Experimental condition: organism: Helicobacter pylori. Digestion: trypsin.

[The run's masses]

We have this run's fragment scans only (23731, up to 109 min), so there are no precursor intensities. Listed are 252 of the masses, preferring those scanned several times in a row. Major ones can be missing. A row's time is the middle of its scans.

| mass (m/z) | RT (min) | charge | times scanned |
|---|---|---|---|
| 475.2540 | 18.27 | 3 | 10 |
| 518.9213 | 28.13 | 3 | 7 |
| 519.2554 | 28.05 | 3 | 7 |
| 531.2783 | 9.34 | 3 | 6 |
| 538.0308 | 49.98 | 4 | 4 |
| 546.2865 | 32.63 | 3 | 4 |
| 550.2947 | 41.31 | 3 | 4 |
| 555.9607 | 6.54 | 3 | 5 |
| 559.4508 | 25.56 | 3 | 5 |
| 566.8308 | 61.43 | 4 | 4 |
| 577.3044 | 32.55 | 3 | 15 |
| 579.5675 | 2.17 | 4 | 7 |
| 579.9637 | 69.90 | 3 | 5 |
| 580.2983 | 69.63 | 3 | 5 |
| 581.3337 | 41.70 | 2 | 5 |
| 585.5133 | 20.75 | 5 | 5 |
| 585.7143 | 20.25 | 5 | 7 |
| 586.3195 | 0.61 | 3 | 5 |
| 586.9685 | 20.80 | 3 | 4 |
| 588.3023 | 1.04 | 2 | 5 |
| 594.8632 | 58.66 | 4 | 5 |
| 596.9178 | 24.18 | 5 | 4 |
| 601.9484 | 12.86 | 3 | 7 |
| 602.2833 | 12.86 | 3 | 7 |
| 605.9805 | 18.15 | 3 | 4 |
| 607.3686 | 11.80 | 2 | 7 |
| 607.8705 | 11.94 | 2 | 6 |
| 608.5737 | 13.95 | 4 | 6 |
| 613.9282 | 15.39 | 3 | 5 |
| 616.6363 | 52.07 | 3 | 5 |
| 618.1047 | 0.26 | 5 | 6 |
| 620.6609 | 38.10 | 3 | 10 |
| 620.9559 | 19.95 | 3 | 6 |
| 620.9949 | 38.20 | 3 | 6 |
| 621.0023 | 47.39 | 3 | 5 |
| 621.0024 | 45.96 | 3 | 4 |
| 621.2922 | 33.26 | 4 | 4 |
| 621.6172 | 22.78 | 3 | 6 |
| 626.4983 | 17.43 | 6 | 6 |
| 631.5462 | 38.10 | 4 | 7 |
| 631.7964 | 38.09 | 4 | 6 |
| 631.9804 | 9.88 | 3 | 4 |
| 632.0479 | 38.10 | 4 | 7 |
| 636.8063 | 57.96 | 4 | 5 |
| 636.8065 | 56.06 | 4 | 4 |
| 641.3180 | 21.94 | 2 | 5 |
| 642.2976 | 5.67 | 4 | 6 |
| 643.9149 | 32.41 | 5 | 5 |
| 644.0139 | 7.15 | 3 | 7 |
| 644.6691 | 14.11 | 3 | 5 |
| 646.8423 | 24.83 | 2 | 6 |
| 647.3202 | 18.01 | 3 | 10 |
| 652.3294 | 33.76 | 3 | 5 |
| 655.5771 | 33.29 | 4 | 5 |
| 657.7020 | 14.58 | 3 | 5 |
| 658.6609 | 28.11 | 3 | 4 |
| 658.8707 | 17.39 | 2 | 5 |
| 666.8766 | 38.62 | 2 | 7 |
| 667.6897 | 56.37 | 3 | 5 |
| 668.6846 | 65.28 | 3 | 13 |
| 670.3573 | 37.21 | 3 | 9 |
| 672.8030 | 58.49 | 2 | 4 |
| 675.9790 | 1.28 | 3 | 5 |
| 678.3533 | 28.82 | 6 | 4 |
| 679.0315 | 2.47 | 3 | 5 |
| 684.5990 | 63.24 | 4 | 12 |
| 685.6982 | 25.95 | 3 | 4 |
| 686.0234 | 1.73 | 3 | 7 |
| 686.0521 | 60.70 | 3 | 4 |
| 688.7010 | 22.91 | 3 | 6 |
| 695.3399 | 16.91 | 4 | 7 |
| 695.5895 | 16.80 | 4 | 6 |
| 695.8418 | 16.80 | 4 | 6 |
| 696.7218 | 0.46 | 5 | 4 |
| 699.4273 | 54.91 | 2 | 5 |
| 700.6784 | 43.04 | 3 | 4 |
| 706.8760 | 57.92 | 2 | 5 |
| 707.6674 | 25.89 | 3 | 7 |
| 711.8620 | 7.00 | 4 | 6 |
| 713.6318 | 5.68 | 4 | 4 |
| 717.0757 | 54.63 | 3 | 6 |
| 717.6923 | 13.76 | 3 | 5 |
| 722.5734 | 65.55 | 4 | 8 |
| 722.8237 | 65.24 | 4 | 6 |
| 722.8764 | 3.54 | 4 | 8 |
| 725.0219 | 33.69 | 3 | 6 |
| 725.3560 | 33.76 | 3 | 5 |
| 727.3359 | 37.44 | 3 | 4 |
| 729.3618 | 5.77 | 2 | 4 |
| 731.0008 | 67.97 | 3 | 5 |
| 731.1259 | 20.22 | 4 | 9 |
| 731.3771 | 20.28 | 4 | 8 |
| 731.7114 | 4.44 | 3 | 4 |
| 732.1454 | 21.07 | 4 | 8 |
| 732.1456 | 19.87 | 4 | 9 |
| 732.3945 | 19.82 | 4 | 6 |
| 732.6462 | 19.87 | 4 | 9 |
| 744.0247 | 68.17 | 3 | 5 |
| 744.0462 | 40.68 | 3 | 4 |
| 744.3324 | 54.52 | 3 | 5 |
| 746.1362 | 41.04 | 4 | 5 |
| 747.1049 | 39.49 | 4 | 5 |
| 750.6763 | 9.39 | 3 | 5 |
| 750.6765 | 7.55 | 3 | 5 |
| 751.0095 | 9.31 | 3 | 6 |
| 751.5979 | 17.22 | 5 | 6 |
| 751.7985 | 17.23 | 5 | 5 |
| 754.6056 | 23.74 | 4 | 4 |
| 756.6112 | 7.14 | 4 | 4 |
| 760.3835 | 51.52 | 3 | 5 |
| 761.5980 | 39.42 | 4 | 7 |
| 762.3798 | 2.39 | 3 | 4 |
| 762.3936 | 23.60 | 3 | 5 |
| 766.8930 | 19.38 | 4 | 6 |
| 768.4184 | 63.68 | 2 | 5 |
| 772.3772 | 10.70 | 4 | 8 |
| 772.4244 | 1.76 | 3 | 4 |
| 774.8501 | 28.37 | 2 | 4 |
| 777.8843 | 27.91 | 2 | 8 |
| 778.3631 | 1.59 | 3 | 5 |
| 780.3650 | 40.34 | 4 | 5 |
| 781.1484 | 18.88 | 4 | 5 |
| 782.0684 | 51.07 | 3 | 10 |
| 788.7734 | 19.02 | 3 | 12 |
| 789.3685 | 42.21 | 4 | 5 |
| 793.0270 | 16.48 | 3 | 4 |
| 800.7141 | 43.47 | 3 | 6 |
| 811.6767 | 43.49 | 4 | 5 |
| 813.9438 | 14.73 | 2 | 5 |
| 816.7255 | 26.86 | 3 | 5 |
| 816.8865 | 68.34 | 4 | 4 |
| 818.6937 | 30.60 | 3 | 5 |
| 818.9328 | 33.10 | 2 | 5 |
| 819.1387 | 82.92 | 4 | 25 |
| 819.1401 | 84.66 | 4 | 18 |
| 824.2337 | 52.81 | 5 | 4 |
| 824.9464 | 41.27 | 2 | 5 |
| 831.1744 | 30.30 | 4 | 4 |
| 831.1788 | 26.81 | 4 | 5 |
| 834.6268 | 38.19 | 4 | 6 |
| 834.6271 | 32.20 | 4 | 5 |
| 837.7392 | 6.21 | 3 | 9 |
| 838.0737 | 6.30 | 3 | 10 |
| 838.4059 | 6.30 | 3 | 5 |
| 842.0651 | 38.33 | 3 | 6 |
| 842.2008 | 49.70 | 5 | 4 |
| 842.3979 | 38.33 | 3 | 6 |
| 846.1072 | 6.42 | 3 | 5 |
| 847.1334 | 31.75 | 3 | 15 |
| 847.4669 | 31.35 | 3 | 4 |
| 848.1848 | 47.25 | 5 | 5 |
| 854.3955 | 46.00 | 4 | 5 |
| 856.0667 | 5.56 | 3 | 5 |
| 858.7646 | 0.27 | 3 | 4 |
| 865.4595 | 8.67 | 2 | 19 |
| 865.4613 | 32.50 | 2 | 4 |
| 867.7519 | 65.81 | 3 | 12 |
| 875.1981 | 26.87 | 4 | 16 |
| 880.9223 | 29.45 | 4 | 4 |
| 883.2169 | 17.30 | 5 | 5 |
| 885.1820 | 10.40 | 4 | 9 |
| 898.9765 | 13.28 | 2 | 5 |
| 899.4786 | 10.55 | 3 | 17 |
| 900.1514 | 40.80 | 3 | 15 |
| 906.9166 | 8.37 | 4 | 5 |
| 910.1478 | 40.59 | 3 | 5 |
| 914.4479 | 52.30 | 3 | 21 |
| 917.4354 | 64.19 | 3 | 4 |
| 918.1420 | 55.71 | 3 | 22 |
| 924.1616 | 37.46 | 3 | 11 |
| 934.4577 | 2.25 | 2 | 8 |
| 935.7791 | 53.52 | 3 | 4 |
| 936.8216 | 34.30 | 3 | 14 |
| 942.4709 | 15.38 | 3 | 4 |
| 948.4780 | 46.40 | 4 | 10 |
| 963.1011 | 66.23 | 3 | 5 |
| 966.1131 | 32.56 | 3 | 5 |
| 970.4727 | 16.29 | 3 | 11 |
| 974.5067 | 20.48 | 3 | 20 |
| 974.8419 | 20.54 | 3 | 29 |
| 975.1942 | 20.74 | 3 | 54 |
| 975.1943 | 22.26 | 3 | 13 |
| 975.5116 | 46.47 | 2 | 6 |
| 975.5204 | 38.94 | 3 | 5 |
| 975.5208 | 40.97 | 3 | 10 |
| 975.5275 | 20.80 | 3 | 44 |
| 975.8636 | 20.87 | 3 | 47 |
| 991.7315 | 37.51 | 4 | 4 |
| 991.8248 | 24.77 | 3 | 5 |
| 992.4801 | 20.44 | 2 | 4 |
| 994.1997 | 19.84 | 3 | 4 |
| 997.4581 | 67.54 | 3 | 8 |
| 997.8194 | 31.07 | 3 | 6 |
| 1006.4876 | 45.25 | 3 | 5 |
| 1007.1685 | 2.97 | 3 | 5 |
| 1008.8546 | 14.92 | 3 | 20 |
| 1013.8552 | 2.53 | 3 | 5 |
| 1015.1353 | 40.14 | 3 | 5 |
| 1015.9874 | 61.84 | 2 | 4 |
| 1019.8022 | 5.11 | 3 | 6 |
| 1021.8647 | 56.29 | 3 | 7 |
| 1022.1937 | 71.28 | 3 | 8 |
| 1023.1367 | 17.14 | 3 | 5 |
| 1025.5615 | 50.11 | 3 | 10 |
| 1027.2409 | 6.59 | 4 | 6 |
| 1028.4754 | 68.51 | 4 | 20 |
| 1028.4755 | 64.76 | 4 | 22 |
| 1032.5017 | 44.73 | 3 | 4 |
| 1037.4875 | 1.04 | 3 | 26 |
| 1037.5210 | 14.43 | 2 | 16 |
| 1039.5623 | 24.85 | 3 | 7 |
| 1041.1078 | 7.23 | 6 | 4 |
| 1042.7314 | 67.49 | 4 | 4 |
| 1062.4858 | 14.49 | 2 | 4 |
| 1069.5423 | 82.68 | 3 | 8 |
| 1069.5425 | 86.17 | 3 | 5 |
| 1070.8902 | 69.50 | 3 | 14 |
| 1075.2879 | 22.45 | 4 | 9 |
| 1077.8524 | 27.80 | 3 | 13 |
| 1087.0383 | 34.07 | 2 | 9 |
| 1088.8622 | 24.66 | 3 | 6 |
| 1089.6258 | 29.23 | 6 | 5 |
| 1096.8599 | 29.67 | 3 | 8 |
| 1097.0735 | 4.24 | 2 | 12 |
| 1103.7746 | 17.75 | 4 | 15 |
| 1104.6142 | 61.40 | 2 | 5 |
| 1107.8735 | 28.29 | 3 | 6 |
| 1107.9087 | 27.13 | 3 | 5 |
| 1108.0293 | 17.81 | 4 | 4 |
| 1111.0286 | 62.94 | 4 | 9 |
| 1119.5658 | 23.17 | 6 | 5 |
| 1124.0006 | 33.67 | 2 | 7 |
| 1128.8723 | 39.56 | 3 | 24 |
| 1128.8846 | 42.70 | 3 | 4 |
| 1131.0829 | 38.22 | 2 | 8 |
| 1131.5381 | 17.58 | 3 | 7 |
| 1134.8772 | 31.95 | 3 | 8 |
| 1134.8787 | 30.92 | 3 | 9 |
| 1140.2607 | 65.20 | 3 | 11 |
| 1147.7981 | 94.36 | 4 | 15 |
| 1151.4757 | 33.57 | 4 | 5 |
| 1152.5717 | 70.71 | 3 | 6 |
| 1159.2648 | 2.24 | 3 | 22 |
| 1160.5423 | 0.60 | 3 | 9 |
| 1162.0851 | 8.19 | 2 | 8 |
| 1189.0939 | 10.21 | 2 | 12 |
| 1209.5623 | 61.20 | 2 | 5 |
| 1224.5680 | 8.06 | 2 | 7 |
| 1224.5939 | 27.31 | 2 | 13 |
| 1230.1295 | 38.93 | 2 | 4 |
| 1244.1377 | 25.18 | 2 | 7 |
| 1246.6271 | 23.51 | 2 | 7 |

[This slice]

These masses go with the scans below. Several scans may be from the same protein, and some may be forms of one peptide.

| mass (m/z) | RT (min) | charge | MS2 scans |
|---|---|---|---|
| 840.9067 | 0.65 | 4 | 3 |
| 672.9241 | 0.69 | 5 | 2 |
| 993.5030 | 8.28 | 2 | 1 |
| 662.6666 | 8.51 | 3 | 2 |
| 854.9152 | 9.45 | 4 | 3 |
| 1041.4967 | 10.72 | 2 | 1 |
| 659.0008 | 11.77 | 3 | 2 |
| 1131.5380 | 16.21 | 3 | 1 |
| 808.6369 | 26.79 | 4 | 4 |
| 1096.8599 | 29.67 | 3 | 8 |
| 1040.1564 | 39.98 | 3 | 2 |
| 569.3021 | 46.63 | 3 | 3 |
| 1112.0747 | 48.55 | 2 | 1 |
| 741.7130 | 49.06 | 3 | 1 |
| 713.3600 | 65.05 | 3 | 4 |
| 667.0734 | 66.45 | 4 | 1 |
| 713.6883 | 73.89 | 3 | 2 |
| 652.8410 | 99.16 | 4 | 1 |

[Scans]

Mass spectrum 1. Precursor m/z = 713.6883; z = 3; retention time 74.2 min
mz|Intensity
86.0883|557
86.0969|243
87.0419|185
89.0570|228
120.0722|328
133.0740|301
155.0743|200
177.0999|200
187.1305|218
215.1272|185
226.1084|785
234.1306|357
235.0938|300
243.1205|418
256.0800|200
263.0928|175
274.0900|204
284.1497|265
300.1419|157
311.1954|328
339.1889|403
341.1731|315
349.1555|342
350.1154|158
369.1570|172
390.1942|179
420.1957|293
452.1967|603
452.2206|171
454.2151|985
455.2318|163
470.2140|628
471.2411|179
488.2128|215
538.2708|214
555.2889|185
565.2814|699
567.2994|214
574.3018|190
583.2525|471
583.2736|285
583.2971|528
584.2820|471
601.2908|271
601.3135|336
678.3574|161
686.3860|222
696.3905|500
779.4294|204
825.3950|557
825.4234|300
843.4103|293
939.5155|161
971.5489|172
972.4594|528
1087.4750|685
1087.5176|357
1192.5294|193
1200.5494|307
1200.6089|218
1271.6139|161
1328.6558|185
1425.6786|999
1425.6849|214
Rank 1: EGSLTLIPGALDFLEYAN[Deamidated]SK, moderate
Source protein: 5'-nucleotidase, lipoprotein e(P4) family (HGK51_06145, A0ABD7CDB6), if the peptide is right
Peak labels: 86.0969 imm(L/I), 583.2736 y(5)+, 583.2971 b(6)-H2O+, 601.3135 b(6)+, 696.3905 b(7)-H2O+, 825.3950 y(7)+, 939.5155 b(10)+, 972.4594 y(8)+, 1087.4750 y(9)+, 1271.6139 y(11)+, 1328.6558 y(12)+, 1425.6849 y(13)+

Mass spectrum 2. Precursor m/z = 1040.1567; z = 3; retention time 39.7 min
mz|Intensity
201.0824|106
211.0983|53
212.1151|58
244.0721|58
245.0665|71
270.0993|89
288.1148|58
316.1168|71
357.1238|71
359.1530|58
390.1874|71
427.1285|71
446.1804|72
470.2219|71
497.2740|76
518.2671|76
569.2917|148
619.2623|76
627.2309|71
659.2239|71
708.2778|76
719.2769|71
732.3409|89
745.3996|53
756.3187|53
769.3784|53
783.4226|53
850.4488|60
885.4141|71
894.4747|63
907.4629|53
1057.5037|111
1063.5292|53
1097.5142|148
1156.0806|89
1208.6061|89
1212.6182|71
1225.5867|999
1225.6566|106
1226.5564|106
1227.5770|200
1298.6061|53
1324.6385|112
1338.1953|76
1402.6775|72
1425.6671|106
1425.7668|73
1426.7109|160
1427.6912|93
Rank 1: EDAESYLGESVTEAVITVPAYFNDSQRK, low
Source protein: Chaperone protein DnaK (dnaK, P55994), if the peptide is right
Peak labels: 288.1148 a(3)+, 316.1168 b(3)+, 1057.5037 y(8)+, 1156.0806 y(21)++, 1212.6182 y(22)++, 1225.5867 y(10)+, 1324.6385 y(11)+

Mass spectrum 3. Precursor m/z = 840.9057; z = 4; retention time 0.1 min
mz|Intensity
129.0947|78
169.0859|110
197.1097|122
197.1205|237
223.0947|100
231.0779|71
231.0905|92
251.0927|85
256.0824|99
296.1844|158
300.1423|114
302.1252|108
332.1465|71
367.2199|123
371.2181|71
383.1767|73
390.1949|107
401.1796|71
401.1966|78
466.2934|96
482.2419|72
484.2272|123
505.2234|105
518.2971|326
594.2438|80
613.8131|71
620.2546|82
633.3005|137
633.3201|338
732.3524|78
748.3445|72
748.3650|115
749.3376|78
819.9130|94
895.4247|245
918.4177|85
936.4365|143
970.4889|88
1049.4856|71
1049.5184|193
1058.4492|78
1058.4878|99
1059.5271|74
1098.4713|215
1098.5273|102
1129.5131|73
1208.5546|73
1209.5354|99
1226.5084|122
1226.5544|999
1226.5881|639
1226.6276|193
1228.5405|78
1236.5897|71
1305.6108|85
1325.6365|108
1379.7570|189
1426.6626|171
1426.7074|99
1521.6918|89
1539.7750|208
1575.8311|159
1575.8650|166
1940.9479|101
Rank 1: LKEDAESYLGESVTEAVITVPAYFN[Deamidated]DSQRK, high
Source protein: Chaperone protein DnaK (dnaK, P55994)
Peak labels: 518.2971 y(4)+, 633.3201 y(5)+, 748.3650 y(6)+, 819.9130 y(14)++, 895.4247 y(7)+, 918.4177 b(8)-H2O+, 936.4365 b(8)+, 970.4889 y(17)++, 1049.5184 b(9)+, 1058.4878 y(8)+, 1059.5271 b(20)-NH3++, 1129.5131 y(9)+, 1208.5546 y(10)-H2O+, 1209.5354 y(10)-NH3+, 1226.5881 y(10)+, 1325.6365 y(11)+, 1426.7074 y(12)+, 1539.7750 y(13)+

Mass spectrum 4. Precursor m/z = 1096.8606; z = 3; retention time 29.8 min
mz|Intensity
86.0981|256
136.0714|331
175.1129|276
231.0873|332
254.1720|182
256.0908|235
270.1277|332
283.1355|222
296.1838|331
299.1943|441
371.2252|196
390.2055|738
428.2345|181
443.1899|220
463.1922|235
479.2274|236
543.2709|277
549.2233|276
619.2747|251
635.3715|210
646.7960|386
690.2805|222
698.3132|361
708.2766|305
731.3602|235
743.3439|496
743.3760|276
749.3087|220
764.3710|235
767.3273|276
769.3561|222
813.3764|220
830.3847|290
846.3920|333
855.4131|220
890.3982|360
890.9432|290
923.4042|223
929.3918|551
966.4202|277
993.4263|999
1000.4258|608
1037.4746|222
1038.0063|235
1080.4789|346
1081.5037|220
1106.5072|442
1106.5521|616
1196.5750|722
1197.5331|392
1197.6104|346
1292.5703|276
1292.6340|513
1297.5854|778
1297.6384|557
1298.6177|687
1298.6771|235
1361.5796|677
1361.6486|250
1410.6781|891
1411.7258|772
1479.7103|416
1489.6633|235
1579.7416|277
Rank 1: [Carbamidomethyl]-LKEDAESYLGESVTEAVITVPAYFNDSQR, very low; else LKED[Carbamidomethyl]AESYLGESVTEAVITVPAYFNDSQR, very low
Source protein: Chaperone protein DnaK (dnaK, P55994), if the peptide is right
Peak labels (first sequence): 86.0981 imm(L/I), 390.2055 y(3)+, 479.2274 int. PAYF, 543.2709 b(4)+, 619.2747 y(5)+, 646.7960 b(11)++, 743.3439 b(6)+, 749.3087 y(6)-NH3+, 813.3764 b(7)-NH3+, 830.3847 b(7)+, 846.3920 b(15)-NH3++, 855.4131 y(15)++, 890.3982 b(16)++, 929.3918 y(7)+, 993.4263 b(8)+, 1000.4258 y(8)+, 1038.0063 b(19)-H2O++, 1080.4789 y(9)-NH3+, 1106.5521 b(9)+, 1196.5750 y(10)+, 1292.5703 b(11)+, 1297.6384 y(11)+, 1361.6486 b(12)-H2O+, 1410.6781 y(12)+, 1579.7416 b(14)+

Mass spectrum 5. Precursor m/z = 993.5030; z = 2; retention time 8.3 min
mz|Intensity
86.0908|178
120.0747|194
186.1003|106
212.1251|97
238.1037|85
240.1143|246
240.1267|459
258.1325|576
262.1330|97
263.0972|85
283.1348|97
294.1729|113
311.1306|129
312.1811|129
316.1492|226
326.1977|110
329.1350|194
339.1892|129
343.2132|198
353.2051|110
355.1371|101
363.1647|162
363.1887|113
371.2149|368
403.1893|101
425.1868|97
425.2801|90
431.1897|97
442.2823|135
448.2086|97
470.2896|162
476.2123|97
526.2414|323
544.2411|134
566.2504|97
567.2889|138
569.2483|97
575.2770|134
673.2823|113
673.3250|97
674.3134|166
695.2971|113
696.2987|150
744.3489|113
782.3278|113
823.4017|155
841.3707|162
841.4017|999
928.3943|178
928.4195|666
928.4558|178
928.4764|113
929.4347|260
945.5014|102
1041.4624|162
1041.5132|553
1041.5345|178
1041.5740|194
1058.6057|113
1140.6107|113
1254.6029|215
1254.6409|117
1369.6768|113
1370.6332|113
Rank 1: GSLLVFDNVISPAFYTDK, very high
Source protein: Sulfatase-like hydrolase/transferase (HG562_07830, A0AAE7P724)
Peak labels: 363.1887 y(3)+, 470.2896 b(5)+, 476.2123 int. VFDN, 526.2414 y(4)+, 673.3250 y(5)+, 744.3489 y(6)+, 823.4017 y(7)-H2O+, 841.4017 y(7)+, 928.4558 y(8)+, 928.4764 b(9)-NH3+, 945.5014 b(9)+, 1041.5345 y(9)+, 1041.5740 b(10)-NH3+, 1058.6057 b(10)+, 1140.6107 y(10)+, 1254.6409 y(11)+, 1369.6768 y(12)+

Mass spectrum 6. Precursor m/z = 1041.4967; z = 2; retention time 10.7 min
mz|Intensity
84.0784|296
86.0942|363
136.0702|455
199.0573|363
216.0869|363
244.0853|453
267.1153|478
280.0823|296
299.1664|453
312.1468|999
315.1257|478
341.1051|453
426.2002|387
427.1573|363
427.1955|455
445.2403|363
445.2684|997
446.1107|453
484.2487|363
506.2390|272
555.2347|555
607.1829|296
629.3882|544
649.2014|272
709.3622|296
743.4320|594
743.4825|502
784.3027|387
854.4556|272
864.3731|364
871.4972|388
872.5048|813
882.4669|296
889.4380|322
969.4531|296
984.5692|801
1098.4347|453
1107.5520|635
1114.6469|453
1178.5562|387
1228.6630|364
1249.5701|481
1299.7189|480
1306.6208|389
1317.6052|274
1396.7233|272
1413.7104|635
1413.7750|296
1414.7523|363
Rank 1: TN[Ammonia-loss]LNENDANEIQNAINALK, low; else TNLN[Ammonia-loss]ENDANEIQNAINALK, very low
Source protein: Chaperone protein DnaK (dnaK, P55994), if the peptide is right
Peak labels (first sequence): 84.0784 imm(K-NH3), 86.0942 imm(L/I), 299.1664 int. NAI, 312.1468 b(3)+, 315.1257 int. ANE, 426.2002 b(4)+, 445.2684 y(4)+, 555.2347 b(5)+, 629.3882 y(6)+, 743.4320 y(7)+, 784.3027 b(7)+, 854.4556 y(8)-NH3+, 871.4972 y(8)+, 984.5692 y(9)+, 1098.4347 b(10)+, 1396.7233 y(13)-NH3+, 1413.7104 y(13)+

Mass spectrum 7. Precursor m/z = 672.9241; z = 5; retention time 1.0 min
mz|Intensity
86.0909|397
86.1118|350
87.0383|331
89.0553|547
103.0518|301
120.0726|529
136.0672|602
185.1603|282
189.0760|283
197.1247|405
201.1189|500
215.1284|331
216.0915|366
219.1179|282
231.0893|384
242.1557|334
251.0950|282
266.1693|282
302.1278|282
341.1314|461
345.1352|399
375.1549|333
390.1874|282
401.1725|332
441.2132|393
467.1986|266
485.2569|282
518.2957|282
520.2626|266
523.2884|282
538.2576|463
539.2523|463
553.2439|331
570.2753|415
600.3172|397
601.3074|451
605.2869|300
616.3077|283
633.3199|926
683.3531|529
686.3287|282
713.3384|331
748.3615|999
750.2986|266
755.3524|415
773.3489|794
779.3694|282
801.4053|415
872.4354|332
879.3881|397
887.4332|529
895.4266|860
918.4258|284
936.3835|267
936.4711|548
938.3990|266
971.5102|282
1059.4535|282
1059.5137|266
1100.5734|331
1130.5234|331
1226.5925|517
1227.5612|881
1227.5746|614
The same neutral mass as scan 3, at another charge. The peaks in common include that scan's y(4)+, y(5)+, y(6)+, y(7)+ and y(10)+.
Rank 1: LKEDAESYLGESVTEAVITVPAYFN[Deamidated]DSQRK, low
Source protein: Chaperone protein DnaK (dnaK, P55994), if the peptide is right
Peak labels: 518.2957 y(4)+, 605.2869 y(10)-NH3++, 616.3077 y(5)-NH3+, 633.3199 y(5)+, 686.3287 b(6)+, 748.3615 y(6)+, 755.3524 b(7)-H2O+, 773.3489 b(7)+, 895.4266 y(7)+, 918.4258 b(8)-H2O+, 1059.5137 b(20)-NH3++, 1226.5925 y(10)+

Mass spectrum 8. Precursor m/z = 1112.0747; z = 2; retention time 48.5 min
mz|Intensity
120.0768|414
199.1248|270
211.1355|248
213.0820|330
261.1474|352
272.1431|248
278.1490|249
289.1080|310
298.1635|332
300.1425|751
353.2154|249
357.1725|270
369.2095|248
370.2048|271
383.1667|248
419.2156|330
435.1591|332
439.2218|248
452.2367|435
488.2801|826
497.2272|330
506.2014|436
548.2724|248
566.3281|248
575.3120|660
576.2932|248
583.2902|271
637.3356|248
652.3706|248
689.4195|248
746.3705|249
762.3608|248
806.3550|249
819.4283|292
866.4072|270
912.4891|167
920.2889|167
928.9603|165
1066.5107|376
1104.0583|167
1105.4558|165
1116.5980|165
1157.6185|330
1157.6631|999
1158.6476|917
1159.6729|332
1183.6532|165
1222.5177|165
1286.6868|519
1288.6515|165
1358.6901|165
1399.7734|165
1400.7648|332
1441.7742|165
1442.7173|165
Rank 1: ADLFFTELEPTGLTLSPIMK, high
Source protein: ABC transporter permease (HK440_03665, A0AAE7DUA4)
Peak labels: 120.0768 imm(F), 278.1490 y(2)+, 488.2801 y(4)+, 575.3120 y(5)+, 806.3550 b(7)-H2O+, 1066.5107 b(9)+, 1157.6631 y(11)+, 1286.6868 y(12)+, 1399.7734 y(13)+

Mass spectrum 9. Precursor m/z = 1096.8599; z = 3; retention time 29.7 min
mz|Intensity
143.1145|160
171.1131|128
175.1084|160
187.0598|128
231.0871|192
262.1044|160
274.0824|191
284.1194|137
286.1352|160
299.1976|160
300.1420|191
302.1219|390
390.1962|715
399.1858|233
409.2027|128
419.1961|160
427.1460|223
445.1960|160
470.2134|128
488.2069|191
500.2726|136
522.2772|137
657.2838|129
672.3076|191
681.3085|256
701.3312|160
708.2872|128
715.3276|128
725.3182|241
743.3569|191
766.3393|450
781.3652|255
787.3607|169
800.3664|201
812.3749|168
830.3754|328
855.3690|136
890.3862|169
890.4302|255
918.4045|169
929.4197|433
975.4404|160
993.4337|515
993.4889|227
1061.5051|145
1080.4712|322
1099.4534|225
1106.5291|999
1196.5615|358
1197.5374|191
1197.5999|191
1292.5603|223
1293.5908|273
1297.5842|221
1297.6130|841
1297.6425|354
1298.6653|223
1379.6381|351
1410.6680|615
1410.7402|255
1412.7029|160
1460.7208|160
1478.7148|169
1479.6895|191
Rank 1: [Carbamidomethyl]-LKEDAESYLGESVTEAVITVPAYFNDSQR, very low
Source protein: Chaperone protein DnaK (dnaK, P55994), if the peptide is right
Peak labels: 171.1131 b(1)+, 488.2069 y(4)-NH3+, 681.3085 b(12)-H2O++, 743.3569 b(6)+, 766.3393 y(6)+, 781.3652 b(14)-H2O++, 812.3749 b(7)-H2O+, 830.3754 b(7)+, 890.4302 b(16)++, 929.4197 y(7)+, 975.4404 b(8)-H2O+, 993.4337 b(8)+, 1080.4712 y(9)-NH3+, 1106.5291 b(9)+, 1196.5615 y(10)+, 1297.6130 y(11)+, 1379.6381 b(12)+, 1478.7148 b(13)+

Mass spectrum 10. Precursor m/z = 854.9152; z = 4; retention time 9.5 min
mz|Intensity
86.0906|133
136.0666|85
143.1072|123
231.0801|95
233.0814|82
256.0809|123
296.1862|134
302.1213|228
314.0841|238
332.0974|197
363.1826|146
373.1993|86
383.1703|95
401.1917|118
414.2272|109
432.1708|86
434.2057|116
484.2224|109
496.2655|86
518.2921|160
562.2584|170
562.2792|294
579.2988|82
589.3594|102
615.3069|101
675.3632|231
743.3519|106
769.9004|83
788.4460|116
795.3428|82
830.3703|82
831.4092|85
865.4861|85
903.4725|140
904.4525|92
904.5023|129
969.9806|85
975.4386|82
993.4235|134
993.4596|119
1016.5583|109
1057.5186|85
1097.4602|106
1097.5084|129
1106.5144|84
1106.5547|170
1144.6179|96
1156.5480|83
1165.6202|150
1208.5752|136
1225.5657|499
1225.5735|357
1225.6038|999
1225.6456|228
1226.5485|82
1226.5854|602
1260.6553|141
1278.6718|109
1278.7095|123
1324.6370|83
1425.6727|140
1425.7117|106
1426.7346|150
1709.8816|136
Rank 1: unidentified

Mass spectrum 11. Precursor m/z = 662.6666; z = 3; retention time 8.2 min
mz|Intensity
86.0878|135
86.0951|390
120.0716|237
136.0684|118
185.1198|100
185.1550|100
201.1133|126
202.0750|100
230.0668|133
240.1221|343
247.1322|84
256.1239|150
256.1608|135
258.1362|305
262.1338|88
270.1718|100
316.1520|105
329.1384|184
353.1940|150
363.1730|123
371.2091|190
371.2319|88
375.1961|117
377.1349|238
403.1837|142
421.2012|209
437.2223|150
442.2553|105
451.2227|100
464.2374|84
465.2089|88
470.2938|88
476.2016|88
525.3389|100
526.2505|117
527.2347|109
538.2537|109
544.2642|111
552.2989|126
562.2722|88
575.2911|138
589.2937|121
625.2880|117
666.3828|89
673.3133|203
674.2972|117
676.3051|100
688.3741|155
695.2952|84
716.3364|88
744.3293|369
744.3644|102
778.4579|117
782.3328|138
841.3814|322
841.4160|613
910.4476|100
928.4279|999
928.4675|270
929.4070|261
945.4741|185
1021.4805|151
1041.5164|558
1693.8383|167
Same neutral mass as scan 5, at another charge and at about the same time. Shared peaks include that scan's b(5)+, y(4)+, y(5)+, y(6)+, y(7)+ and y(9)+.
Rank 1: GSLLVFDNVISPAFYTDK, high
Source protein: Sulfatase-like hydrolase/transferase (HG562_07830, A0AAE7P724)
Peak labels: 86.0951 imm(L/I), 262.1338 y(2)+, 371.2319 b(4)+, 421.2012 y(7)++, 470.2938 b(5)+, 526.2505 y(4)+, 562.2722 y(10)-NH3++, 673.3133 y(5)+, 695.2952 int. PAFYTD, 744.3644 y(6)+, 841.4160 y(7)+, 910.4476 y(8)-H2O+, 928.4279 y(8)+, 928.4675 b(9)-NH3+, 1041.5164 y(9)+

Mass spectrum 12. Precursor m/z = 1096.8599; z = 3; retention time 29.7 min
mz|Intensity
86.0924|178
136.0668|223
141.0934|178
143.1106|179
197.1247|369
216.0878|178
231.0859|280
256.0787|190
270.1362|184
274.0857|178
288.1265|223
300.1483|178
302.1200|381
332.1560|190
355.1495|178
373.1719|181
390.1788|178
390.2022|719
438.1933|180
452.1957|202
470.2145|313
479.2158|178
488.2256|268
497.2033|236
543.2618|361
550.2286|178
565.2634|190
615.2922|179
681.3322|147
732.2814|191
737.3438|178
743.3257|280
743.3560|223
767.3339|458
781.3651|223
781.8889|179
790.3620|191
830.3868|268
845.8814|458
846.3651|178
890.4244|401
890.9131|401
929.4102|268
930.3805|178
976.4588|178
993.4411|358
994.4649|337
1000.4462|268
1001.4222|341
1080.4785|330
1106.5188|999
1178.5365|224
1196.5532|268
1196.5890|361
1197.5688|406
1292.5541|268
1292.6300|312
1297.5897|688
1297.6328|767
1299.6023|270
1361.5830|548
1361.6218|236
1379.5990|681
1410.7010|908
Rank 1: [Carbamidomethyl]-LKEDAESYLGESVTEAVITVPAYFNDSQR, very low
Source protein: Chaperone protein DnaK (dnaK, P55994), if the peptide is right
Peak labels: 373.1719 int. KED, 390.2022 y(3)+, 488.2256 b(8)-H2O++, 743.3560 b(6)+, 781.3651 b(14)-H2O++, 781.8889 y(14)-H2O++, 830.3868 b(7)+, 845.8814 b(15)-H2O++, 890.4244 b(16)++, 929.4102 y(7)+, 993.4411 b(8)+, 1000.4462 y(8)+, 1080.4785 y(9)-NH3+, 1106.5188 b(9)+, 1178.5365 y(10)-H2O+, 1196.5532 y(10)+, 1297.6328 y(11)+, 1361.6218 b(12)-H2O+, 1410.7010 y(12)+

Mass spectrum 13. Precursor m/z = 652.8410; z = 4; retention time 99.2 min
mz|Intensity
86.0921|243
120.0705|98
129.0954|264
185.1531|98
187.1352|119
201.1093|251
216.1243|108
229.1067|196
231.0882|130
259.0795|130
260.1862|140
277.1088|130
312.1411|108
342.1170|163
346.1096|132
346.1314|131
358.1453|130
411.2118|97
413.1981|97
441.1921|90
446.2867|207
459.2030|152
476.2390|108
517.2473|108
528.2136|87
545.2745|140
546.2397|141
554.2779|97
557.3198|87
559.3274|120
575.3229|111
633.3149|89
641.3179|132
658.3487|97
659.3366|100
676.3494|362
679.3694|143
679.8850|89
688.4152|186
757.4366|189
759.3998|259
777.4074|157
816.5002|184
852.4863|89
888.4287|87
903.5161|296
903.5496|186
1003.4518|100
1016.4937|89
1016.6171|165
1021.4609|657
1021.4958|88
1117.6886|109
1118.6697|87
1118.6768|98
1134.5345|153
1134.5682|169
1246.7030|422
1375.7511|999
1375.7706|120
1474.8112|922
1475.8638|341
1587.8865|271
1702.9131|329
Rank 1: AKFESLTEDLVEETISKIESVIK, high
Source protein: a variant or close relative of Chaperone protein DnaK (dnaK, P55994)
Peak labels: 446.2867 y(4)+, 459.2030 int. LTED, 476.2390 b(4)+, 545.2745 b(5)-H2O+, 557.3198 y(5)-H2O+, 658.3487 b(6)-H2O+, 659.3366 b(6)-NH3+, 679.3694 y(12)-H2O++, 679.8850 y(12)-NH3++, 688.4152 y(6)+, 759.3998 b(7)-H2O+, 777.4074 b(7)+, 816.5002 y(7)+, 888.4287 b(8)-H2O+, 903.5496 y(8)+, 1003.4518 b(9)-H2O+, 1016.6171 y(9)+, 1021.4958 b(9)+, 1117.6886 y(10)+, 1134.5682 b(10)+, 1246.7030 y(11)+, 1375.7706 y(12)+, 1474.8112 y(13)+, 1587.8865 y(14)+, 1702.9131 y(15)+

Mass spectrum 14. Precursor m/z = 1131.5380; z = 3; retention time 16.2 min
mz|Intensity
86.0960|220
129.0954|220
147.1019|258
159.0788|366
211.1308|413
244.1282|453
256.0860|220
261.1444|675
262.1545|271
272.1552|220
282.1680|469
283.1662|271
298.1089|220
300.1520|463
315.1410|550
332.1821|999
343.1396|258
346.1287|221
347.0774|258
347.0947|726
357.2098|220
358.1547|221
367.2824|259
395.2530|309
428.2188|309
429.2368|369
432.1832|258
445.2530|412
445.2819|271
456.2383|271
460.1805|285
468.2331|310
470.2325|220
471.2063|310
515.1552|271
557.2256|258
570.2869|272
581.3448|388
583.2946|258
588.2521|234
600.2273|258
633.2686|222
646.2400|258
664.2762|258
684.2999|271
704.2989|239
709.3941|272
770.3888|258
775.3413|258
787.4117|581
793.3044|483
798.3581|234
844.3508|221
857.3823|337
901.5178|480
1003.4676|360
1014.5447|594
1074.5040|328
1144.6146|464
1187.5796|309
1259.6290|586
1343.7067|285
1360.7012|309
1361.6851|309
Rank 1: GELC[Carbamidomethyl]GEFPLAIWQTGSGTQTNMNLNEVIANK, high
Source protein: Fumarate hydratase class II (fumC, Q9ZJQ9)
Peak labels: 86.0960 imm(L/I), 159.0788 a(2)+, 244.1282 y(2)-NH3+, 272.1552 a(3)+, 300.1520 b(3)+, 445.2819 y(4)+, 456.2383 int. LNEV, 460.1805 b(4)+, 646.2400 b(6)+, 709.3941 int. PLAIWQ, 770.3888 y(7)-NH3+, 787.4117 y(7)+, 793.3044 b(7)+, 1003.4676 b(9)+, 1014.5447 y(9)+, 1074.5040 b(10)+, 1187.5796 b(11)+, 1259.6290 y(11)+, 1360.7012 y(12)+

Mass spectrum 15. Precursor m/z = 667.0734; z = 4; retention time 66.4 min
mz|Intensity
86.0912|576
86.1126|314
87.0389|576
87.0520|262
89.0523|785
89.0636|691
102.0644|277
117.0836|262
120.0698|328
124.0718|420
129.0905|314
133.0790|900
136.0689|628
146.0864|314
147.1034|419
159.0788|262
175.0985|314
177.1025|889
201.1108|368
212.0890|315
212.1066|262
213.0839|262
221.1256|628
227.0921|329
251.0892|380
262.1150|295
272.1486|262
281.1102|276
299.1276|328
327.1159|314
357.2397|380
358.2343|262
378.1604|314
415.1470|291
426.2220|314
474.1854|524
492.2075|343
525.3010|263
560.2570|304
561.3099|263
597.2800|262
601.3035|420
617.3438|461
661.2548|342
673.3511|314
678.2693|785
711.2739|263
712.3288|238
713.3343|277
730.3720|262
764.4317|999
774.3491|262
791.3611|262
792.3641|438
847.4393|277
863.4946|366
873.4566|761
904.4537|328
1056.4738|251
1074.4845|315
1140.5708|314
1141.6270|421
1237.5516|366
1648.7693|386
Rank 1: [Carbamidomethyl]-FGTEWIILPNSLYGTWEDEPIK, very low; else [Carbamidomethyl]-FGTEWIILPNSLYGTWEDEPLK, very low
Source protein: 5'-nucleotidase, lipoprotein e(P4) family (HGK51_06145, A0ABD7CDB6), if the peptide is right
Peak labels (first sequence): 177.1025 a(1)+, 262.1150 b(2)+, 357.2397 y(3)+, 474.1854 b(4)-H2O+, 492.2075 b(4)+, 601.3035 y(5)+, 678.2693 b(5)+, 713.3343 y(6)-NH3+, 730.3720 y(6)+, 791.3611 b(6)+, 904.4537 b(7)+, 1056.4738 y(9)-H2O+, 1074.4845 y(9)+, 1237.5516 y(10)+, 1648.7693 y(14)+

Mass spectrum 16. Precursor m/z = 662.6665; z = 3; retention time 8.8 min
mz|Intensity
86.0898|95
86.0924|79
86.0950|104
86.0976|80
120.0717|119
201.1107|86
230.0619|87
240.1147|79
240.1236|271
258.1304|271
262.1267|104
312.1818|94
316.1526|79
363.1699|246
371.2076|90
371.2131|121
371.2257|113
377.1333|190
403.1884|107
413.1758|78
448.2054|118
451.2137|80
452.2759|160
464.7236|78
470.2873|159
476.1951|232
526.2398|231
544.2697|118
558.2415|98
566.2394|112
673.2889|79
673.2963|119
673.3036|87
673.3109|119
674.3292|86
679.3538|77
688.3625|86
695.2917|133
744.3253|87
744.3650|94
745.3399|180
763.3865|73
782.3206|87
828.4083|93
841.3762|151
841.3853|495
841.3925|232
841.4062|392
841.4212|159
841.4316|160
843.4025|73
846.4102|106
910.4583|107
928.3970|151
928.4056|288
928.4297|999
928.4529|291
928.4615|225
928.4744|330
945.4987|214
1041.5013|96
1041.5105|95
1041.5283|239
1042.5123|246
The same precursor as scan 11. Recurring here: scan 11's b(4)+, y(5)+, y(6)+, y(7)+, y(8)+ and y(9)+.
Rank 1: GSLLVFDNVISPAFYTDK, high
Source protein: Sulfatase-like hydrolase/transferase (HG562_07830, A0AAE7P724)
Peak labels: 86.0976 imm(L/I), 371.2257 b(4)+, 464.7236 y(8)++, 673.3109 y(5)+, 744.3650 y(6)+, 841.4062 y(7)+, 928.4297 y(8)+, 928.4744 b(9)-NH3+, 945.4987 b(9)+, 1041.5283 y(9)+

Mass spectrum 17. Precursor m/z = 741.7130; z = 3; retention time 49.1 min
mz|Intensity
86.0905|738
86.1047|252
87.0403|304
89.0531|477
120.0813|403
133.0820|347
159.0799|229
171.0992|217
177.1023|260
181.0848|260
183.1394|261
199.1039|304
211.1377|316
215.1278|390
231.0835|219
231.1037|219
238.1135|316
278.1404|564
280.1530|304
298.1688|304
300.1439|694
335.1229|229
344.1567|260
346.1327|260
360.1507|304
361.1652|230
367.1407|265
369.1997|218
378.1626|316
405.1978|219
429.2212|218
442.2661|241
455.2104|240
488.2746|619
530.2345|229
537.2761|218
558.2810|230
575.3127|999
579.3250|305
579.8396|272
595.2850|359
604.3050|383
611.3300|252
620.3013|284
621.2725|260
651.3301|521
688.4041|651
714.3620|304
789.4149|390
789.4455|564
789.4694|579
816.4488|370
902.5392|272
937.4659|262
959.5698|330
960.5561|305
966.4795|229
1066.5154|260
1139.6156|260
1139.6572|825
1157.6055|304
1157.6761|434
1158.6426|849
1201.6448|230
The same neutral mass as scan 8, at another charge. The peaks in common include scan 8's b(9)+, y(5)+ and y(11)+.
Rank 1: ADLFFTELEPTGLTLSPIMK, high
Source protein: ABC transporter permease (HK440_03665, A0AAE7DUA4)
Peak labels: 120.0813 imm(F), 378.1626 int. FTE, 429.2212 b(4)-H2O+, 575.3127 y(5)+, 579.3250 y(11)++, 688.4041 y(6)+, 789.4455 y(7)+, 902.5392 y(8)+, 937.4659 b(8)+, 959.5698 y(9)+, 1066.5154 b(9)+, 1139.6572 y(11)-H2O+, 1157.6761 y(11)+

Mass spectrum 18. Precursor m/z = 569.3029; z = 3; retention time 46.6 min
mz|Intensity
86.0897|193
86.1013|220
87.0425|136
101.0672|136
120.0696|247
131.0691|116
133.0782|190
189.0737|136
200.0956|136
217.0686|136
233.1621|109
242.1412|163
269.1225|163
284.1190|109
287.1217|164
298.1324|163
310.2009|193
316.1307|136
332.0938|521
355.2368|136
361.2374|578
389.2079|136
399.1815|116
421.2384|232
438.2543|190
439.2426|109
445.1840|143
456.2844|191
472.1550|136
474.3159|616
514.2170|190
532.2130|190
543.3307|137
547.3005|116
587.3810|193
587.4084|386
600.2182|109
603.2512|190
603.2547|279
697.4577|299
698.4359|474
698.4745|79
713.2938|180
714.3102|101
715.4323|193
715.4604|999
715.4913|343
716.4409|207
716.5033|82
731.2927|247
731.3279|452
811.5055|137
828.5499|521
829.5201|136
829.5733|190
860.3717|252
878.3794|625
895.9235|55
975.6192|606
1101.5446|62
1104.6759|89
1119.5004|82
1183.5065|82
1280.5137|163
Rank 1: TDDLSAQFLQIITLK, high
Source protein: Transcription-repair-coupling factor (mfd, A0AAE7P6G1)
Peak labels: 361.2374 y(3)+, 445.1840 b(4)+, 474.3159 y(4)+, 514.2170 b(5)-H2O+, 532.2130 b(5)+, 543.3307 y(9)-H2O++, 587.4084 y(5)+, 603.2547 b(6)+, 697.4577 y(6)-H2O+, 698.4359 y(6)-NH3+, 713.2938 b(7)-H2O+, 715.4604 y(6)+, 731.3279 b(7)+, 811.5055 y(7)-NH3+, 828.5499 y(7)+, 860.3717 b(8)-H2O+, 878.3794 b(8)+, 975.6192 y(8)+, 1119.5004 b(10)+

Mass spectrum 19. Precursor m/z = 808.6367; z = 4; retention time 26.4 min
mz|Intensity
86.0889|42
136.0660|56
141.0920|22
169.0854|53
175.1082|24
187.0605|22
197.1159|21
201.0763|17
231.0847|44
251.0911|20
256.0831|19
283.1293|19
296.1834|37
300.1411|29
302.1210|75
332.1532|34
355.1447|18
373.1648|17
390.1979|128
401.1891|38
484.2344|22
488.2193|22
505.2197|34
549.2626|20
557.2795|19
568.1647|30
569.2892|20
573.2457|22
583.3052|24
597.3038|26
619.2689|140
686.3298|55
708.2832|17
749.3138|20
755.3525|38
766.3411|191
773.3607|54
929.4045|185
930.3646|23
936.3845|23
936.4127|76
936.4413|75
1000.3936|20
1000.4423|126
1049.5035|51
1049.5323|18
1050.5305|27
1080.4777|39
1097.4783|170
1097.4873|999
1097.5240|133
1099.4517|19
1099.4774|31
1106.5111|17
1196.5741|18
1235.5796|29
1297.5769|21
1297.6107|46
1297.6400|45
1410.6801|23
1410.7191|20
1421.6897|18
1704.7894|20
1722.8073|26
Against scan 3, this peptide measures about 129.08 Da lighter. Recurring here: scan 3's b(8)+ and b(9)+. Shifted by that mass: scan 3's y(7)+ to 766.3411 (y(6)+ here), y(8)+ to 929.4045 (y(7)+ here), y(9)+ to 1000.4423 (y(8)+ here), y(10)+ to 1097.4873 (y(9)+ here), y(11)+ to 1196.5741 (y(10)+ here).
Rank 1: LKEDAESYLGESVTEAVITVPAYFNDSQR, very high
Source protein: Chaperone protein DnaK (dnaK, P55994)
Peak labels: 488.2193 y(4)-NH3+, 549.2626 y(9)++, 557.2795 b(5)+, 619.2689 y(5)+, 686.3298 b(6)+, 749.3138 y(6)-NH3+, 755.3525 b(7)-H2O+, 766.3411 y(6)+, 773.3607 b(7)+, 929.4045 y(7)+, 936.4413 b(8)+, 1000.4423 y(8)+, 1049.5035 b(9)+, 1080.4777 y(9)-NH3+, 1097.4873 y(9)+, 1106.5111 b(10)+, 1196.5741 y(10)+, 1235.5796 b(11)+, 1297.6107 y(11)+, 1410.7191 y(12)+, 1421.6897 b(13)+, 1704.7894 b(16)-H2O+, 1722.8073 b(16)+

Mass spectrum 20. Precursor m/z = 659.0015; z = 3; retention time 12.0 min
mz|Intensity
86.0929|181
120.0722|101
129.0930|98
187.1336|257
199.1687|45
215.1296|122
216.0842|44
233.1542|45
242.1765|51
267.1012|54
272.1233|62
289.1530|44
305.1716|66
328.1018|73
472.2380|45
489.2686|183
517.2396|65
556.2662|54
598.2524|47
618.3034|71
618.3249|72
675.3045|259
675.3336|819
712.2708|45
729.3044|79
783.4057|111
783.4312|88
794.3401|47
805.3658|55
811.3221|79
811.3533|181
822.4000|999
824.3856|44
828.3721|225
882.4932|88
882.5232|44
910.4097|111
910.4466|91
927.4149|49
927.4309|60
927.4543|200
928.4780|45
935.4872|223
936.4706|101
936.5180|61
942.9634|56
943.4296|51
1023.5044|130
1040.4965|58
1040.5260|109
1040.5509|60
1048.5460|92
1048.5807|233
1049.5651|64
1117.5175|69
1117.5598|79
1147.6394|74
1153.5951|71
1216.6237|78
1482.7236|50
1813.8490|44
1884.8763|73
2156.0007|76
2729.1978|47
Rank 1: NTGNIDNVVLIFGESLNR, high
Source protein: Sulfatase-like hydrolase/transferase (HG562_07830, A0AAE7P724)
Peak labels: 86.0929 imm(L/I), 289.1530 y(2)+, 472.2380 y(4)-NH3+, 489.2686 y(4)+, 598.2524 b(6)-NH3+, 618.3249 y(5)+, 675.3336 y(6)+, 712.2708 b(7)-NH3+, 729.3044 b(7)+, 805.3658 y(7)-NH3+, 811.3533 b(8)-NH3+, 822.4000 y(7)+, 828.3721 b(8)+, 910.4097 b(9)-NH3+, 927.4543 b(9)+, 935.4872 y(8)+, 1023.5044 b(10)-NH3+, 1040.5260 b(10)+, 1048.5807 y(9)+, 1147.6394 y(10)+, 1153.5951 b(11)+

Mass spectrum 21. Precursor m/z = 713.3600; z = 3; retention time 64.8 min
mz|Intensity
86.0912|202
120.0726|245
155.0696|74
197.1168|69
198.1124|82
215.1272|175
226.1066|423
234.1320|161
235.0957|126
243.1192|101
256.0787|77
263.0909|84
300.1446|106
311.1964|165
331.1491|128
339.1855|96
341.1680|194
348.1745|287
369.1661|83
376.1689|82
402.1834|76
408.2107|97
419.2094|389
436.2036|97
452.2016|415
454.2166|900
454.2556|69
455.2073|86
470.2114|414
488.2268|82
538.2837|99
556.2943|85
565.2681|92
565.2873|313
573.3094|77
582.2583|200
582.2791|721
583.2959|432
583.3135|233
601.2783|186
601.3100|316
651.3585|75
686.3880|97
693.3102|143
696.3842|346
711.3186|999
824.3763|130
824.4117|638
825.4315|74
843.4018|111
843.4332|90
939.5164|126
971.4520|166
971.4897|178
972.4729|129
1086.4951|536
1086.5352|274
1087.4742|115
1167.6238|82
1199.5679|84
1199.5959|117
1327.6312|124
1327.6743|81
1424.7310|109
Rank 1: EGSLTLIPGALDFLEYANSK, very high
Source protein: 5'-nucleotidase, lipoprotein e(P4) family (HGK51_06145, A0ABD7CDB6)
Peak labels: 488.2268 b(5)+, 565.2681 y(5)-NH3+, 582.2791 y(5)+, 583.3135 b(6)-H2O+, 601.3100 b(6)+, 693.3102 y(6)-H2O+, 696.3842 b(7)-H2O+, 711.3186 y(6)+, 824.4117 y(7)+, 939.5164 b(10)+, 971.4897 y(8)+, 1086.4951 y(9)+, 1167.6238 b(12)+, 1199.5959 y(10)+, 1327.6743 y(12)+, 1424.7310 y(13)+

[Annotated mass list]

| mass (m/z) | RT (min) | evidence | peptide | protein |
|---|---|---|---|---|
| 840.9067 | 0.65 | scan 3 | LKEDAESYLGESVTEAVITVPAYFN[Deamidated]DSQRK | dnaK |
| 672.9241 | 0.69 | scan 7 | LKEDAESYLGESVTEAVITVPAYFN[Deamidated]DSQRK (uncertain) | dnaK, if the peptide is right |
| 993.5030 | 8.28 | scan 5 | GSLLVFDNVISPAFYTDK | Sulfatase-like hydrolase/transferase (A0AAE7P724) |
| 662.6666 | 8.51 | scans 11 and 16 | GSLLVFDNVISPAFYTDK | Sulfatase-like hydrolase/transferase (A0AAE7P724) |
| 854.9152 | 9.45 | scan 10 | unknown | - |
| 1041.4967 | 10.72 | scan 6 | TN[Ammonia-loss]LNENDANEIQNAINALK (uncertain) | dnaK, if the peptide is right |
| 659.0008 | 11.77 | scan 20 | NTGNIDNVVLIFGESLNR | Sulfatase-like hydrolase/transferase (A0AAE7P724) |
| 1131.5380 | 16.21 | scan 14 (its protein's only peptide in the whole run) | GELC[Carbamidomethyl]GEFPLAIWQTGSGTQTNMNLNEVIANK | fumC (rests on one peptide) |
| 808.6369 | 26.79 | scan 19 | LKEDAESYLGESVTEAVITVPAYFNDSQR | dnaK |
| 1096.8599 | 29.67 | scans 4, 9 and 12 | [Carbamidomethyl]-LKEDAESYLGESVTEAVITVPAYFNDSQR (only a guess) | dnaK, if the peptide is right |
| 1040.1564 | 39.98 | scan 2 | EDAESYLGESVTEAVITVPAYFNDSQRK (uncertain) | dnaK, if the peptide is right |
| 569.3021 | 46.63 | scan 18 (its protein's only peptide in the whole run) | TDDLSAQFLQIITLK | mfd (rests on one peptide) |
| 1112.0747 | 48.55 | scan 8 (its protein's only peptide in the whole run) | ADLFFTELEPTGLTLSPIMK | ABC transporter permease (A0AAE7DUA4) (rests on one peptide) |
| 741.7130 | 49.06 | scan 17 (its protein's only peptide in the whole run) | ADLFFTELEPTGLTLSPIMK | ABC transporter permease (A0AAE7DUA4) (rests on one peptide) |
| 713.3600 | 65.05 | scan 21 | EGSLTLIPGALDFLEYANSK | 5'-nucleotidase, lipoprotein e(P4) family (A0ABD7CDB6) |
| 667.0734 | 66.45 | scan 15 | [Carbamidomethyl]-FGTEWIILPNSLYGTWEDEPIK (only a guess) | 5'-nucleotidase, lipoprotein e(P4) family (A0ABD7CDB6), if the peptide is right |
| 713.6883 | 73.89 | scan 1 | EGSLTLIPGALDFLEYAN[Deamidated]SK (uncertain) | 5'-nucleotidase, lipoprotein e(P4) family (A0ABD7CDB6), if the peptide is right |
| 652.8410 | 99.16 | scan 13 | AKFESLTEDLVEETISKIESVIK | a variant or close relative of dnaK |

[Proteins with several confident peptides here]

- Scans 3, 13 and 19: 3 peptides of Chaperone protein DnaK (dnaK, P55994) or of its close relatives. Scans 2, 4, 6, 7, 9 and 12 may belong here too.
- Scans 5, 11, 16 and 20: 2 peptides of Sulfatase-like hydrolase/transferase (HG562_07830, A0AAE7P724). These scans cover residues 220-237 and 260-277 of its 369 residues.